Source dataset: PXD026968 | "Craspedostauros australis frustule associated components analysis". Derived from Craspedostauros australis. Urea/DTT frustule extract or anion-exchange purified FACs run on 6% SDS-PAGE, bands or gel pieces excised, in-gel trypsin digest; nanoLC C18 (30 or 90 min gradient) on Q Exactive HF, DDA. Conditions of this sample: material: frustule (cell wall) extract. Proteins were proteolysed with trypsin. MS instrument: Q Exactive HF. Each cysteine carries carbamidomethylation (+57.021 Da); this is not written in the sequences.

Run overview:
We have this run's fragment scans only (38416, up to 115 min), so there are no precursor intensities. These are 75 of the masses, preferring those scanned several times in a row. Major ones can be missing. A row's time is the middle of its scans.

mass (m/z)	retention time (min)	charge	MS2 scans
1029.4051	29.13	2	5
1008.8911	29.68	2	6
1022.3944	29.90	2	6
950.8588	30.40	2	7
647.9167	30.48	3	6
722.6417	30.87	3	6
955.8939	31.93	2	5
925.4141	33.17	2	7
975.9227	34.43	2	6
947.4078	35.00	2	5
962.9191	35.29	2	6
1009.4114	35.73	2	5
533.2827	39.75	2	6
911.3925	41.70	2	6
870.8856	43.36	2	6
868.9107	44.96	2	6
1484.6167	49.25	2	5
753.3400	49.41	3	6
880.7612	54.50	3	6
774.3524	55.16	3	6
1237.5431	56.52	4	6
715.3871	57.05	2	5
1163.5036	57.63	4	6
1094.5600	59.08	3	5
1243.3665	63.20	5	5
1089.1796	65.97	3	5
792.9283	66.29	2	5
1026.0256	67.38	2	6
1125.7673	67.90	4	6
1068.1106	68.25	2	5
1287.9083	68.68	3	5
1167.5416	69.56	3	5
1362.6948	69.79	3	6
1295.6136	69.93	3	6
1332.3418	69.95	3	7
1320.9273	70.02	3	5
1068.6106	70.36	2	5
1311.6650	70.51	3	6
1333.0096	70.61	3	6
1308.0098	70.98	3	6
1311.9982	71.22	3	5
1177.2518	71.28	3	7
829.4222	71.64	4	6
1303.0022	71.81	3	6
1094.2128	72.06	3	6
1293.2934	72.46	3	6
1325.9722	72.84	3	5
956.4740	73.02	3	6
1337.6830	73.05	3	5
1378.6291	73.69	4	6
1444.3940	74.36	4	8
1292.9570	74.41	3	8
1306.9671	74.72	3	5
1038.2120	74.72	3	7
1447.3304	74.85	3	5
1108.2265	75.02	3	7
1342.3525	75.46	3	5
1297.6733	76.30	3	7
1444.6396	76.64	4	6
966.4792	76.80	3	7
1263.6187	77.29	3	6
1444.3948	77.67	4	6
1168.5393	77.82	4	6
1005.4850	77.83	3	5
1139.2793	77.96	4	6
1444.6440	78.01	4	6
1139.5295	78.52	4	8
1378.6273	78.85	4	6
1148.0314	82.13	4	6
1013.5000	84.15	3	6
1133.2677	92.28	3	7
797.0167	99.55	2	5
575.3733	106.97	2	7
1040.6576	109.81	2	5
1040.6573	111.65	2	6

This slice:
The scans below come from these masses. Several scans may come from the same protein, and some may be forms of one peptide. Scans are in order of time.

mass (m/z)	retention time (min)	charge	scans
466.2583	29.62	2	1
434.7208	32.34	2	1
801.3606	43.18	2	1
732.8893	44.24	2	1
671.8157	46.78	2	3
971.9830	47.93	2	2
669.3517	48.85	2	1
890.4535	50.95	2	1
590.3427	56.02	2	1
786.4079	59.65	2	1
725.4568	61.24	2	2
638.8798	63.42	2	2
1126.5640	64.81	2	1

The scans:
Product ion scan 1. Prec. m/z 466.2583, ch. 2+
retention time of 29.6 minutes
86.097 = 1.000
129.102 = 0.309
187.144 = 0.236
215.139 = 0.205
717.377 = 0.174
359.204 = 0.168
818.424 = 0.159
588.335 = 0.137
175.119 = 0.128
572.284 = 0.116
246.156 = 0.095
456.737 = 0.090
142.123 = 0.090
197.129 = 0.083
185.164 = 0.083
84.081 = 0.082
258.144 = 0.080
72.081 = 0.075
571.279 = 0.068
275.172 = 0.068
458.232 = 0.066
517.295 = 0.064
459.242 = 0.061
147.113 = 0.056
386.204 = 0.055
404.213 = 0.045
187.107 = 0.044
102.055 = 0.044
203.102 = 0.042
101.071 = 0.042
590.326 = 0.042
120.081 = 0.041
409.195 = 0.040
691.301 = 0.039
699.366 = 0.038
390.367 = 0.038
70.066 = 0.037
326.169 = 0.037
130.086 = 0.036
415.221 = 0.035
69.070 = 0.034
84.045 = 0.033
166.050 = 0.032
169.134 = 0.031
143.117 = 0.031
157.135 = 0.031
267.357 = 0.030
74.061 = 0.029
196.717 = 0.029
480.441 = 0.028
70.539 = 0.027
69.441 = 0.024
Likeliest peptide: ITEAIEQK (very high, 99%)
From: phosphopyruvate hydratase (CAUS1442_LOCUS7637, A0A7R9ZLN7)
Explained peaks:
L/I immonium	86.10
y_1-H2O+	129.10
a_2+	187.14
b_2+	215.14
y_6+	717.38
y_7+	818.42
y_5+	588.34
b_2-H2O+	197.13
K-NH3 immonium	84.08
y_2-NH3+	258.14
y_2+	275.17
y_4+	517.30
y_1+	147.11
y_3-H2O+	386.20
y_3+	404.21
E immonium	102.06
Q immonium	101.07
y_6-H2O+	699.37
b_3-H2O+	326.17
y_1-NH3+	130.09
b_4+	415.22
E-H2O immonium	84.05
T immonium	74.06

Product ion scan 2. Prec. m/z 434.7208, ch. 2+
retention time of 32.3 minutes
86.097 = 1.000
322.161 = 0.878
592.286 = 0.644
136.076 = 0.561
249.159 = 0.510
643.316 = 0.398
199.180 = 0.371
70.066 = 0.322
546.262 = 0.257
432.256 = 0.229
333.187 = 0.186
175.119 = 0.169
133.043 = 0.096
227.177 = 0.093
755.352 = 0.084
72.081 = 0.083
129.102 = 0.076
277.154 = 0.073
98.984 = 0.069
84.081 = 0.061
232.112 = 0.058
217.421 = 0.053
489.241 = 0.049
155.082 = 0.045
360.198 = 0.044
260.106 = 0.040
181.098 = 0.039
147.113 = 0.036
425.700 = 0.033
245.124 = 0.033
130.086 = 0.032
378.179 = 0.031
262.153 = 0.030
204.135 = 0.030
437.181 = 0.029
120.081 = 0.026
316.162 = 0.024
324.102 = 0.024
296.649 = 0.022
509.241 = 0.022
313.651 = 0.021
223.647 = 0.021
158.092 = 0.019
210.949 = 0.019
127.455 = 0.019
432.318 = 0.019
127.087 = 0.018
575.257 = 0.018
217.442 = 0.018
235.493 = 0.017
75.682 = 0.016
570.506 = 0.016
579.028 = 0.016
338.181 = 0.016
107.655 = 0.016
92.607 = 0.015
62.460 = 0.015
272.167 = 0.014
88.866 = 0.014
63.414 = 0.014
Likeliest peptide: LYCVASR (very high, 99%)
From: Uncharacterized protein (CAUS1442_LOCUS11199, A0A7R9WY89)
Explained peaks:
L/I immonium	86.10
y_5+	592.29
Y immonium	136.08
a_2+	249.16
y_4+	432.26
y_3+	333.19
y_1+	175.12
C(cam) immonium	133.04
y_6+	755.35
V immonium	72.08
b_2+	277.15
internal CV-CO	232.11
internal CV	260.11
y_2-NH3+	245.12
y_6++	378.18
y_2+	262.15
b_3+	437.18
y_3-NH3+	316.16
internal YC	324.10
y_5++	296.65
y_1-NH3+	158.09
y_5-NH3+	575.26

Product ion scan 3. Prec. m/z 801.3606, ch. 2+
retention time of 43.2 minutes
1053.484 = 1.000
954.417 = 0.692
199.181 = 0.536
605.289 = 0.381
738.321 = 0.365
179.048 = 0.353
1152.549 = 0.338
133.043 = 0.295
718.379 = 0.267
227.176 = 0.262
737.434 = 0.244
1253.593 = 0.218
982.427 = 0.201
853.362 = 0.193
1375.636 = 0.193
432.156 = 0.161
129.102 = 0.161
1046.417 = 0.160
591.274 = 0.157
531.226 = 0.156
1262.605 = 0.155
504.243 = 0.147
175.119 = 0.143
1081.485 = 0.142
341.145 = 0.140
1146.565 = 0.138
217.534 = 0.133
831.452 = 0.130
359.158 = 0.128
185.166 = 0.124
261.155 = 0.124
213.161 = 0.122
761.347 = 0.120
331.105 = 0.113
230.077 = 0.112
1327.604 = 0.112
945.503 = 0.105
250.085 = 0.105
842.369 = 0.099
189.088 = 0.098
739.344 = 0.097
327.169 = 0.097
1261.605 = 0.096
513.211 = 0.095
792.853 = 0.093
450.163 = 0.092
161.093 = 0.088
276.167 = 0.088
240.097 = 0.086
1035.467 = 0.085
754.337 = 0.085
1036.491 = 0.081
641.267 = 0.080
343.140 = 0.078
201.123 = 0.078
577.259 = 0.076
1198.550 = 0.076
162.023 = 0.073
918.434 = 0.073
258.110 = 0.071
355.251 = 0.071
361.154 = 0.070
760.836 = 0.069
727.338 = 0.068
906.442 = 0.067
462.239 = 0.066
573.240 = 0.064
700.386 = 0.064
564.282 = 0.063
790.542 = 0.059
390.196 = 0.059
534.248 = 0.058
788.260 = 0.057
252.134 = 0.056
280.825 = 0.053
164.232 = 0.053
Likeliest peptide: TSCTVVTDFGEETR (very high, 99%)
From: 40S ribosomal protein S12 (CAUS1442_LOCUS7327, A0A7R9WVE9)
Explained peaks:
y_9+	1053.48
y_8+	954.42
y_10+	1152.55
C(cam) immonium	133.04
y_11+	1253.59
y_7+	853.36
b_4-H2O+	432.16
y_5+	591.27
b_5-H2O+	531.23
y_1+	175.12
b_3-H2O+	331.11
b_2+	189.09
p-NH3++	792.85
b_4+	450.16
a_2+	161.09
y_2+	276.17
y_9-H2O+	1035.47
internal CTV	361.15
y_4+	534.25

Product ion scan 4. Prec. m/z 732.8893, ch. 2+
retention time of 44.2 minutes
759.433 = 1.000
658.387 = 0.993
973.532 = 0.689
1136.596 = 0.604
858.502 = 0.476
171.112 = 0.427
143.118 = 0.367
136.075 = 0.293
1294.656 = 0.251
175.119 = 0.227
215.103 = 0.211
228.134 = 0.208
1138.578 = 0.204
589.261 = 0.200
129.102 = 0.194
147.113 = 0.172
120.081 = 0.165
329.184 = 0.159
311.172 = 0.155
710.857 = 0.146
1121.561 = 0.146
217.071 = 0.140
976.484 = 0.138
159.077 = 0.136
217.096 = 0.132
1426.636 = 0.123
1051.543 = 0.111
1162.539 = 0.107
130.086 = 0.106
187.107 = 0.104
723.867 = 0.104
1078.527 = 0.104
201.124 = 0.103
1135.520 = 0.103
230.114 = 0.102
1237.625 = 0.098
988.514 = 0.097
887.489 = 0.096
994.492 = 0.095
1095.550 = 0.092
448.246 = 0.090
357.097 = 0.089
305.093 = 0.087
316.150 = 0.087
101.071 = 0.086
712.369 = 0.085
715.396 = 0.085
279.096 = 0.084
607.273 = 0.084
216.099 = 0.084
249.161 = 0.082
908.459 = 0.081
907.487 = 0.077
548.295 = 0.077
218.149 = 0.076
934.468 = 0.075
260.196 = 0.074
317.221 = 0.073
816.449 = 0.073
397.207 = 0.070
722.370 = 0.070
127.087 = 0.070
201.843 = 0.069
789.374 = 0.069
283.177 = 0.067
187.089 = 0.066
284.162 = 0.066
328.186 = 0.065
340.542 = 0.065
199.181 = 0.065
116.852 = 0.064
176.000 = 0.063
Likeliest peptide: VAGTYDVTPISSVR (very high, 99%)
From: Uncharacterized protein (CAUS1442_LOCUS13010, A0A6T6HQV5)
Explained peaks:
y_7+	759.43
y_6+	658.39
y_9+	973.53
y_10+	1136.60
y_8+	858.50
b_2+	171.11
a_2+	143.12
Y immonium	136.08
y_12+	1294.66
y_1+	175.12
internal DV	215.10
b_3+	228.13
b_6-H2O+	589.26
b_4+	329.18
b_4-H2O+	311.17
internal GT	159.08
internal SV	187.11
internal VT	201.12
internal AGT	230.11
y_11+	1237.63
y_4+	448.25
internal DVT	316.15
internal YD	279.10
b_6+	607.27
b_8-H2O+	789.37

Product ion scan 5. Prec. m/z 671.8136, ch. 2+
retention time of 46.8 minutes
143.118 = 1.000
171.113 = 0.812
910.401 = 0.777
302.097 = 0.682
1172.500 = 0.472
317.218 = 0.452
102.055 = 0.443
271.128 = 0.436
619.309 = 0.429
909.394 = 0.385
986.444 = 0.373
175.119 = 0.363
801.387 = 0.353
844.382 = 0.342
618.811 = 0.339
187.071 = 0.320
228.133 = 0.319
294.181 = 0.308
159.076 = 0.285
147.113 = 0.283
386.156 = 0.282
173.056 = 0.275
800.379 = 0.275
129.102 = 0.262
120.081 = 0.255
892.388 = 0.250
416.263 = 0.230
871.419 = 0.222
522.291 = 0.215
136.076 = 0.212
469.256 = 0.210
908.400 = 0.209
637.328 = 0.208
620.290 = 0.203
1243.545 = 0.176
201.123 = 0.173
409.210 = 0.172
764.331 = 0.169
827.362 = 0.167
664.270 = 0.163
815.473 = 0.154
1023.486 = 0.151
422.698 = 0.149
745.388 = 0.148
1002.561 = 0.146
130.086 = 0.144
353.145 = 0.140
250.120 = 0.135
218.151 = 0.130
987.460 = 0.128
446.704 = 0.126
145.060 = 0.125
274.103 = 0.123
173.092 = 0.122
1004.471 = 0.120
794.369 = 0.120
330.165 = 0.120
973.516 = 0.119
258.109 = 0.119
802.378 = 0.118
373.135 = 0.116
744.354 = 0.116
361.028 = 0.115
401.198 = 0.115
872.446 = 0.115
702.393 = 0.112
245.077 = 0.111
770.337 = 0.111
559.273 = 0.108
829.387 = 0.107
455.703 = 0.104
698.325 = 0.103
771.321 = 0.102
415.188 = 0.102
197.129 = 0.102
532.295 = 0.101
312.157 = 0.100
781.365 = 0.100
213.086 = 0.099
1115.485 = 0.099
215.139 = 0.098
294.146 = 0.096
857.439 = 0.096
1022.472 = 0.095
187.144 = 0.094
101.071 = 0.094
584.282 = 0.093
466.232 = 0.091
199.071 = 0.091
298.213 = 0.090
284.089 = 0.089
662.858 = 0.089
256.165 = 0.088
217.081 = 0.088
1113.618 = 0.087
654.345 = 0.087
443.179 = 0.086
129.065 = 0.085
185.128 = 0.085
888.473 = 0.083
Likeliest peptide: VAGEDAYDLDFK (very high, 99%)
From: phosphopyruvate hydratase (CAUS1442_LOCUS7637, A0A7R9ZLN7)
Explained peaks:
a_2+	143.12
b_2+	171.11
internal GED	302.10
y_10+	1172.50
E immonium	102.06
y_5-H2O+	619.31
y_8+	986.44
b_3+	228.13
y_2+	294.18
y_1+	147.11
y_6+	800.38
y_1-H2O+	129.10
F immonium	120.08
y_7+	871.42
y_4+	522.29
Y immonium	136.08
y_5-NH3+	620.29
y_11+	1243.55
y_3+	409.21
y_1-NH3+	130.09
internal AGE	258.11
internal AGED	373.14
y_9+	1115.49
internal GED-H2O	284.09

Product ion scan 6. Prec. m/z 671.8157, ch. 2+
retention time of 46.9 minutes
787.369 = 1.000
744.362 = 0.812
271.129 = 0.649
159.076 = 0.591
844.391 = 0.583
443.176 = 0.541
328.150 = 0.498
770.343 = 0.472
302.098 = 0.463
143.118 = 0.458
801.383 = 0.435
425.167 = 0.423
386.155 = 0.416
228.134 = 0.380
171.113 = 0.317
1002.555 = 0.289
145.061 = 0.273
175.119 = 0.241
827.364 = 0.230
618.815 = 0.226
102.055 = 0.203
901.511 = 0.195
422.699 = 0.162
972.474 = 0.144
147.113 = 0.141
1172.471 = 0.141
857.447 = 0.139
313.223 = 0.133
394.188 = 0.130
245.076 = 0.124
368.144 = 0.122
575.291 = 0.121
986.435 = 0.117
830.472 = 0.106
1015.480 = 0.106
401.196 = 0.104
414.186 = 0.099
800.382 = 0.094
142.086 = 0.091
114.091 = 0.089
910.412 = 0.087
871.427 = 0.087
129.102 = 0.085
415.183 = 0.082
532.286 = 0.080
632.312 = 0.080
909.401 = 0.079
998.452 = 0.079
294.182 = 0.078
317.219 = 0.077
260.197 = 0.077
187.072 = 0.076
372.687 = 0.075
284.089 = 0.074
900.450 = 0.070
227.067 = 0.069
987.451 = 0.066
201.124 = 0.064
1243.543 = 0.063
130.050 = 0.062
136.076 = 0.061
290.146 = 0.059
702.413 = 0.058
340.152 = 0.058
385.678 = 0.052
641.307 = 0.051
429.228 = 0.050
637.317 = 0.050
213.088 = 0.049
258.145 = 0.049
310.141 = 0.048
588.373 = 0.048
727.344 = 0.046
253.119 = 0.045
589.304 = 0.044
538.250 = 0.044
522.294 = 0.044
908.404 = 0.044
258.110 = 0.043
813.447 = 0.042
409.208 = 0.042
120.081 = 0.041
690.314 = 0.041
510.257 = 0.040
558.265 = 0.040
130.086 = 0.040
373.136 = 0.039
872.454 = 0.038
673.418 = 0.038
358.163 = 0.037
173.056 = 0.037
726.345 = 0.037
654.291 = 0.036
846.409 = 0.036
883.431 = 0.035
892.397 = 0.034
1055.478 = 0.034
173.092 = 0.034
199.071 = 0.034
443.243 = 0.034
Same precursor as scan 5 and at about the same time. The peaks in common include that scan's y_1+, y_2+, y_3+, y_4+, y_6+, y_7+, y_8+ and y_11+.
Likeliest peptide: VAGEDAYDLDFK (high, 90%)
From: phosphopyruvate hydratase (CAUS1442_LOCUS7637, A0A7R9ZLN7)
Explained peaks:
a_2+	143.12
b_3+	228.13
b_2+	171.11
E immonium	102.06
y_1+	147.11
y_8+	986.44
y_6+	800.38
y_7+	871.43
y_1-H2O+	129.10
y_2+	294.18
y_11+	1243.54
Y immonium	136.08
y_5+	637.32
y_4+	522.29
y_3+	409.21
F immonium	120.08
y_1-NH3+	130.09

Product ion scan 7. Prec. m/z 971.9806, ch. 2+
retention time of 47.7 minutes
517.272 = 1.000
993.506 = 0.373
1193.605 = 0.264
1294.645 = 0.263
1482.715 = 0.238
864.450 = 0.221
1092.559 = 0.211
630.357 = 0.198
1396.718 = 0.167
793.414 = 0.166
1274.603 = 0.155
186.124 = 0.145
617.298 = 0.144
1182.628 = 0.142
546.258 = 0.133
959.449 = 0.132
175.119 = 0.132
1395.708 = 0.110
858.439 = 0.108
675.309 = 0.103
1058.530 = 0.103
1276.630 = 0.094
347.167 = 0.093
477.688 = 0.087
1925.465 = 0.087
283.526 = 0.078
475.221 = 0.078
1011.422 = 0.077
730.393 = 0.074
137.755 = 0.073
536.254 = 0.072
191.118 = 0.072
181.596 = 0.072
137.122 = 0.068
Likeliest peptide: FAGGQSTTTVEAYIPTSGR (very high, 99%)
From: Glutamyl-prolyl tRNA synthetase (CAUS1442_LOCUS8080, A0A7R9ZN36)
Explained peaks:
y_5+	517.27
y_9+	993.51
y_11+	1193.61
y_12+	1294.65
y_14+	1482.72
y_8+	864.45
y_10+	1092.56
y_6+	630.36
y_13+ 13C	1396.72
y_7+	793.41
y_1+	175.12
y_13+	1395.71
y_12-H2O+	1276.63
a_2+	191.12

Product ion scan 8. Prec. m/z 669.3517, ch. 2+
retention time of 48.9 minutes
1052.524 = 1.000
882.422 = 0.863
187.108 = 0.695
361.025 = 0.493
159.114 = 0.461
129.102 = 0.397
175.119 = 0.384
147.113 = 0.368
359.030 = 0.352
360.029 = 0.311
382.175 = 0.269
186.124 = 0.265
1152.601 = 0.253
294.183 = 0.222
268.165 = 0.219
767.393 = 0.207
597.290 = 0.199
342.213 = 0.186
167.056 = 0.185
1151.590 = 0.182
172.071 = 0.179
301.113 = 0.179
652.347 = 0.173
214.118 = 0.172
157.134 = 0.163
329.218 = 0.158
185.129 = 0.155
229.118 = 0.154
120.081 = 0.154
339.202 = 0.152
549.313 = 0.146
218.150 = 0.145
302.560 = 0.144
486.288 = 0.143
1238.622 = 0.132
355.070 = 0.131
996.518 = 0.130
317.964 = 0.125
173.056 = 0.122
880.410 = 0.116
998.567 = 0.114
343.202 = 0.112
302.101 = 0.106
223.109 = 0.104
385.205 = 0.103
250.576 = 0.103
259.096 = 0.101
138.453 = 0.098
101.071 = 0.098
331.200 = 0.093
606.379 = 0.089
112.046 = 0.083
Likeliest peptide: VSVGLDVASSEFK (very high, 99%)
From: phosphopyruvate hydratase (CAUS1442_LOCUS7637, A0A7R9ZLN7)
Explained peaks:
y_10+	1052.52
y_8+	882.42
b_2+	187.11
a_2+	159.11
y_1-H2O+	129.10
y_1+	147.11
y_11+ 13C	1152.60
y_2+	294.18
b_3-H2O+	268.17
y_7+	767.39
y_5+	597.29
y_11+	1151.59
internal LD	229.12
F immonium	120.08
y_12+	1238.62
b_4+	343.20
internal VGLD	385.21

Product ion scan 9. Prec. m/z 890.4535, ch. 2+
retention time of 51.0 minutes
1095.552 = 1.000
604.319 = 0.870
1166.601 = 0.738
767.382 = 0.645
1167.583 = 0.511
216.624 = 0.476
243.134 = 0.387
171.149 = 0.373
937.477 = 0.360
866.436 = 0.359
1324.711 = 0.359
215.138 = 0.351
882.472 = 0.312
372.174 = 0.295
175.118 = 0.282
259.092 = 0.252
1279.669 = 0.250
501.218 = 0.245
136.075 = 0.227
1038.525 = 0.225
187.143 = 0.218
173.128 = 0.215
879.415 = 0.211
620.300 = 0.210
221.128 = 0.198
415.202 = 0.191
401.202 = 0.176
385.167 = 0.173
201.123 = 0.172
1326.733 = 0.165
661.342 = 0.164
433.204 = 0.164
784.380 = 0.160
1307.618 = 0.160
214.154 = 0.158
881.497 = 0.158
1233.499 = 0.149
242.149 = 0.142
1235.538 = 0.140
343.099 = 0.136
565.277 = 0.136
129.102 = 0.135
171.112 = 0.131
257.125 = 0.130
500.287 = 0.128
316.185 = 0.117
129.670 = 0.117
Likeliest peptide: IEEELAGTAVYPGAGFR (very high, 99%)
From: phosphopyruvate hydratase (CAUS1442_LOCUS7637, A0A7R9ZLN7)
Explained peaks:
y_11+	1095.55
y_6+	604.32
y_12+	1166.60
y_7+	767.38
b_2+	243.13
y_9+	937.48
y_8+	866.44
a_2+	215.14
b_3+	372.17
y_1+	175.12
internal EE	259.09
y_13+	1279.67
b_4+	501.22
Y immonium	136.08
y_10+	1038.53
internal LAG	242.15
internal AV	171.11

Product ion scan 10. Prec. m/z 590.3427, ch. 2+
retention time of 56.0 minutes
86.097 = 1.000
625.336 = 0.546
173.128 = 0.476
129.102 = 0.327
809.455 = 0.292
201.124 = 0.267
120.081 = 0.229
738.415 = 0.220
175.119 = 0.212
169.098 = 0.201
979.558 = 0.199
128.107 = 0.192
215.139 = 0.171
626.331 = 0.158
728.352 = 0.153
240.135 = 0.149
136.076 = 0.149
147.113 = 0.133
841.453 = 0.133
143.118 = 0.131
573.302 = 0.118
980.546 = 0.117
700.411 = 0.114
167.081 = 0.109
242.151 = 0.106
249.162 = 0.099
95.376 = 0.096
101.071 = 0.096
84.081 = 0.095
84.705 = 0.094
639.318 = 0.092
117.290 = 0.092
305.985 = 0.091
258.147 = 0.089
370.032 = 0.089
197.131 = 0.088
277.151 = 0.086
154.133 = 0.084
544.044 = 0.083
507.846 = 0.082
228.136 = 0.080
Likeliest peptide: VTGLALPAYFK (high, 95%)
From: Uncharacterized protein (CAUS1442_LOCUS13010, A0A6T6HQV5)
Explained peaks:
L/I immonium	86.10
y_5+	625.34
a_2+	173.13
y_1-H2O+	129.10
y_7+	809.46
b_2+	201.12
F immonium	120.08
y_6+	738.42
internal PA	169.10
y_9+	979.56
b_3-H2O+	240.14
Y immonium	136.08
y_1+	147.11
internal GLA	242.15
K-NH3 immonium	84.08
b_3+	258.15
y_2-NH3+	277.15

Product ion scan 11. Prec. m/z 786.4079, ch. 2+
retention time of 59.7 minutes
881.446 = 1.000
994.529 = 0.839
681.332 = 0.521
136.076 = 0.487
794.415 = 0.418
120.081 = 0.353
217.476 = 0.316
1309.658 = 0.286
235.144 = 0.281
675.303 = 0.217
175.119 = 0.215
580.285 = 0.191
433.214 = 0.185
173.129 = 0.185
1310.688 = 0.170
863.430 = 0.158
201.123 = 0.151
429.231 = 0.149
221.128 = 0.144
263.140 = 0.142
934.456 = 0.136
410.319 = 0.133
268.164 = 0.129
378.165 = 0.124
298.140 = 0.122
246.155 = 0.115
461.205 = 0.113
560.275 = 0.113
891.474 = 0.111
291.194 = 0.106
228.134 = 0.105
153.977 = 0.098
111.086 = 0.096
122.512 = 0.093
Likeliest peptide: VYDSLLSITFGSNR (very high, 99%)
From: Uncharacterized protein (CAUS1442_LOCUS11199, A0A7R9WY89)
Explained peaks:
y_8+	881.45
y_9+	994.53
y_6+	681.33
Y immonium	136.08
y_7+	794.42
F immonium	120.08
y_12+	1309.66
a_2+	235.14
y_1+	175.12
y_5+	580.29
y_4+	433.21
internal SL-CO	173.13
y_8-H2O+	863.43
internal SL	201.12
internal DSLL	429.23
b_2+	263.14
b_3+	378.17
b_5-H2O+	560.28
b_8+	891.47

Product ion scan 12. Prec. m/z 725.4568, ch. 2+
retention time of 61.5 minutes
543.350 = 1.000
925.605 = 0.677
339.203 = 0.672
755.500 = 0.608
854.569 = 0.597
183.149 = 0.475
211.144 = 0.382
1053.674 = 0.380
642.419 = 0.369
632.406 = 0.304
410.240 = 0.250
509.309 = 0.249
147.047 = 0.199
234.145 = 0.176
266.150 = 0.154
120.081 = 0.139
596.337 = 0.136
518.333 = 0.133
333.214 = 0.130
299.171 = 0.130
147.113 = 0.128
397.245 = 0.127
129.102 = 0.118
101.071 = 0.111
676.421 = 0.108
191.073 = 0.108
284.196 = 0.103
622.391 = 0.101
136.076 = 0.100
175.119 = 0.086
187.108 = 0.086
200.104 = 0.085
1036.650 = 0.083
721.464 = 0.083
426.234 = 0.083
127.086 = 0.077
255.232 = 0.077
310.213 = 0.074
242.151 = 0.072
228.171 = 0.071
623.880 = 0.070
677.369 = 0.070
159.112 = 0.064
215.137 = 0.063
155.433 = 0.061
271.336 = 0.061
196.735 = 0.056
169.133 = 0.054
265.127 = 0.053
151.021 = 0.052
Likeliest peptide: VSPLQAVIVPIVSK (very high, 99%)
From: Glutamyl-prolyl tRNA synthetase (CAUS1442_LOCUS8080, A0A7R9ZN36)
Explained peaks:
y_5+	543.35
y_9+	925.61
internal PLQ	339.20
y_7+	755.50
y_8+	854.57
internal PL-CO	183.15
internal PL	211.14
y_10+	1053.67
y_6+	642.42
y_12++	632.41
internal PLQA	410.24
internal PLQAV	509.31
y_2+	234.15
b_3-H2O+	266.15
b_6+	596.34
y_10-H2O++	518.33
y_3+	333.21
internal QAV	299.17
y_1+	147.11
b_4+	397.25
y_1-H2O+	129.10
Q immonium	101.07
internal AVI	284.20
internal PLQAVI	622.39
b_2+	187.11
internal QA	200.10
y_10-NH3+	1036.65
internal SPLQ	426.23
internal IVP	310.21
internal LQ	242.15
a_2+	159.11

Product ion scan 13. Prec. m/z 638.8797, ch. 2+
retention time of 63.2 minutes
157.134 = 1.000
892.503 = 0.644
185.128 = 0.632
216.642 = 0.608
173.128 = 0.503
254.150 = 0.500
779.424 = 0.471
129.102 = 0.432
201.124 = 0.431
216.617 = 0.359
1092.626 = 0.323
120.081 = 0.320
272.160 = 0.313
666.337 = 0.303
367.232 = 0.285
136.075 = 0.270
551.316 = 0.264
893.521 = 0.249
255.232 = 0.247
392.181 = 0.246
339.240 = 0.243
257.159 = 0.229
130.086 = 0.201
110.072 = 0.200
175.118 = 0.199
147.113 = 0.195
Likeliest peptide: ALSILLDYLQK (very high, 99%)
From: 40S ribosomal protein S12 (CAUS1442_LOCUS7327, A0A7R9WVE9)
Explained peaks:
a_2+	157.13
y_7+	892.50
b_2+	185.13
internal LS-CO	173.13
b_3-H2O+	254.15
y_6+	779.42
y_1-H2O+	129.10
internal LS	201.12
y_9+	1092.63
b_3+	272.16
y_5+	666.34
b_4-H2O+	367.23
Y immonium	136.08
y_4+	551.32
internal LDY	392.18
y_2-H2O+	257.16
y_1-NH3+	130.09
y_1+	147.11

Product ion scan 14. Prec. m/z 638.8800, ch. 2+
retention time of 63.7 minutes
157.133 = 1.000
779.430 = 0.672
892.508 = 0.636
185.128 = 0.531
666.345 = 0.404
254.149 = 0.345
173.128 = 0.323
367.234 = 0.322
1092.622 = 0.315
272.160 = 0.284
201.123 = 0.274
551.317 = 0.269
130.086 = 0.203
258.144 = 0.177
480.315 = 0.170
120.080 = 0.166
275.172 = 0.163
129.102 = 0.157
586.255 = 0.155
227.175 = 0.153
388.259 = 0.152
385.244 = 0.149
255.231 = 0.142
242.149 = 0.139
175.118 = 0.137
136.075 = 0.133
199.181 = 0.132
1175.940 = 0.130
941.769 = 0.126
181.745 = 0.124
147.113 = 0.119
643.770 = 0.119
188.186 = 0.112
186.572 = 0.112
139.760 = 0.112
Same precursor as scan 13. The peaks in common include scan 13's b_2+, b_3+, y_1+, y_4+, y_5+, y_6+, y_7+ and y_9+.
Likeliest peptide: ALSILLDYLQK (very high, 99%)
From: 40S ribosomal protein S12 (CAUS1442_LOCUS7327, A0A7R9WVE9)
Explained peaks:
a_2+	157.13
y_6+	779.43
y_7+	892.51
b_2+	185.13
y_5+	666.35
b_3-H2O+	254.15
internal LS-CO	173.13
b_4-H2O+	367.23
y_9+	1092.62
b_3+	272.16
internal LS	201.12
y_4+	551.32
y_1-NH3+	130.09
y_2-NH3+	258.14
b_5-H2O+	480.32
y_2+	275.17
y_1-H2O+	129.10
internal IL	227.18
y_3+	388.26
b_4+	385.24
internal LQ	242.15
Y immonium	136.08
internal IL-CO	199.18
y_1+	147.11

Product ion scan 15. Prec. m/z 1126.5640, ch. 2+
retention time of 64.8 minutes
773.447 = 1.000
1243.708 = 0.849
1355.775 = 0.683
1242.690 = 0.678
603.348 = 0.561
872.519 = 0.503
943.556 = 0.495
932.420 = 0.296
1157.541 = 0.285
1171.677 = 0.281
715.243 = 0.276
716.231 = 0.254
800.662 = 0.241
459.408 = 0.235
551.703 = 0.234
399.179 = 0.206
Likeliest peptide: SGETEDNYIADLAVGLGTGQIK at M+1 (high, 90%)
From: phosphopyruvate hydratase (CAUS1442_LOCUS7637, A0A7R9ZLN7)
Explained peaks:
y_8+	773.45
y_14+	1355.78
y_13+	1242.69
y_6+	603.35
y_9+	872.52
y_10+	943.56
y_12+	1171.68
b_7-H2O+	715.24
b_7-NH3+	716.23

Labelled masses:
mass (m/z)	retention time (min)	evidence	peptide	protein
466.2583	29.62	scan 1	ITEAIEQK	phosphopyruvate hydratase (A0A7R9ZLN7)
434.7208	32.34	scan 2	LYCVASR	Uncharacterized protein (A0A7R9WY89)
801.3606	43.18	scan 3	TSCTVVTDFGEETR	40S ribosomal protein S12 (A0A7R9WVE9)
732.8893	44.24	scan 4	VAGTYDVTPISSVR	Uncharacterized protein (A0A6T6HQV5)
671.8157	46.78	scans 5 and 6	VAGEDAYDLDFK	phosphopyruvate hydratase (A0A7R9ZLN7)
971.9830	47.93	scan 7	FAGGQSTTTVEAYIPTSGR	Glutamyl-prolyl tRNA synthetase (A0A7R9ZN36)
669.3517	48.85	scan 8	VSVGLDVASSEFK	phosphopyruvate hydratase (A0A7R9ZLN7)
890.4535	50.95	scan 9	IEEELAGTAVYPGAGFR	phosphopyruvate hydratase (A0A7R9ZLN7)
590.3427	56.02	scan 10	VTGLALPAYFK	Uncharacterized protein (A0A6T6HQV5)
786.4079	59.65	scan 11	VYDSLLSITFGSNR	Uncharacterized protein (A0A7R9WY89)
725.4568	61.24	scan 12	VSPLQAVIVPIVSK	Glutamyl-prolyl tRNA synthetase (A0A7R9ZN36)
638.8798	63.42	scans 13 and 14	ALSILLDYLQK	40S ribosomal protein S12 (A0A7R9WVE9)
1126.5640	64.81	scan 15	SGETEDNYIADLAVGLGTGQIK at M+1	phosphopyruvate hydratase (A0A7R9ZLN7)

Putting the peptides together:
- Scans 1, 5, 6, 8, 9 and 15: 5 peptides of phosphopyruvate hydratase (CAUS1442_LOCUS7637, A0A7R9ZLN7). These scans cover residues 103-127, 196-203, 241-262 and 281-297 of its 303 residues.
- Scans 2 and 11: 2 peptides of Uncharacterized protein (CAUS1442_LOCUS11199, A0A7R9WY89). These scans cover residues 366-386 of its 509 residues.
- Scans 3, 13 and 14: 2 peptides of 40S ribosomal protein S12 (CAUS1442_LOCUS7327, A0A7R9WVE9). These scans cover residues 160-184 of its 191 residues.
- Scans 4 and 10: 2 peptides of Uncharacterized protein (CAUS1442_LOCUS13010, A0A6T6HQV5). These scans cover residues 13-26 and 175-185 of its 221 residues.
- Scans 7 and 12: 2 peptides of Glutamyl-prolyl tRNA synthetase (CAUS1442_LOCUS8080, A0A7R9ZN36). These scans cover residues 6-24 and 87-100 of its 128 residues.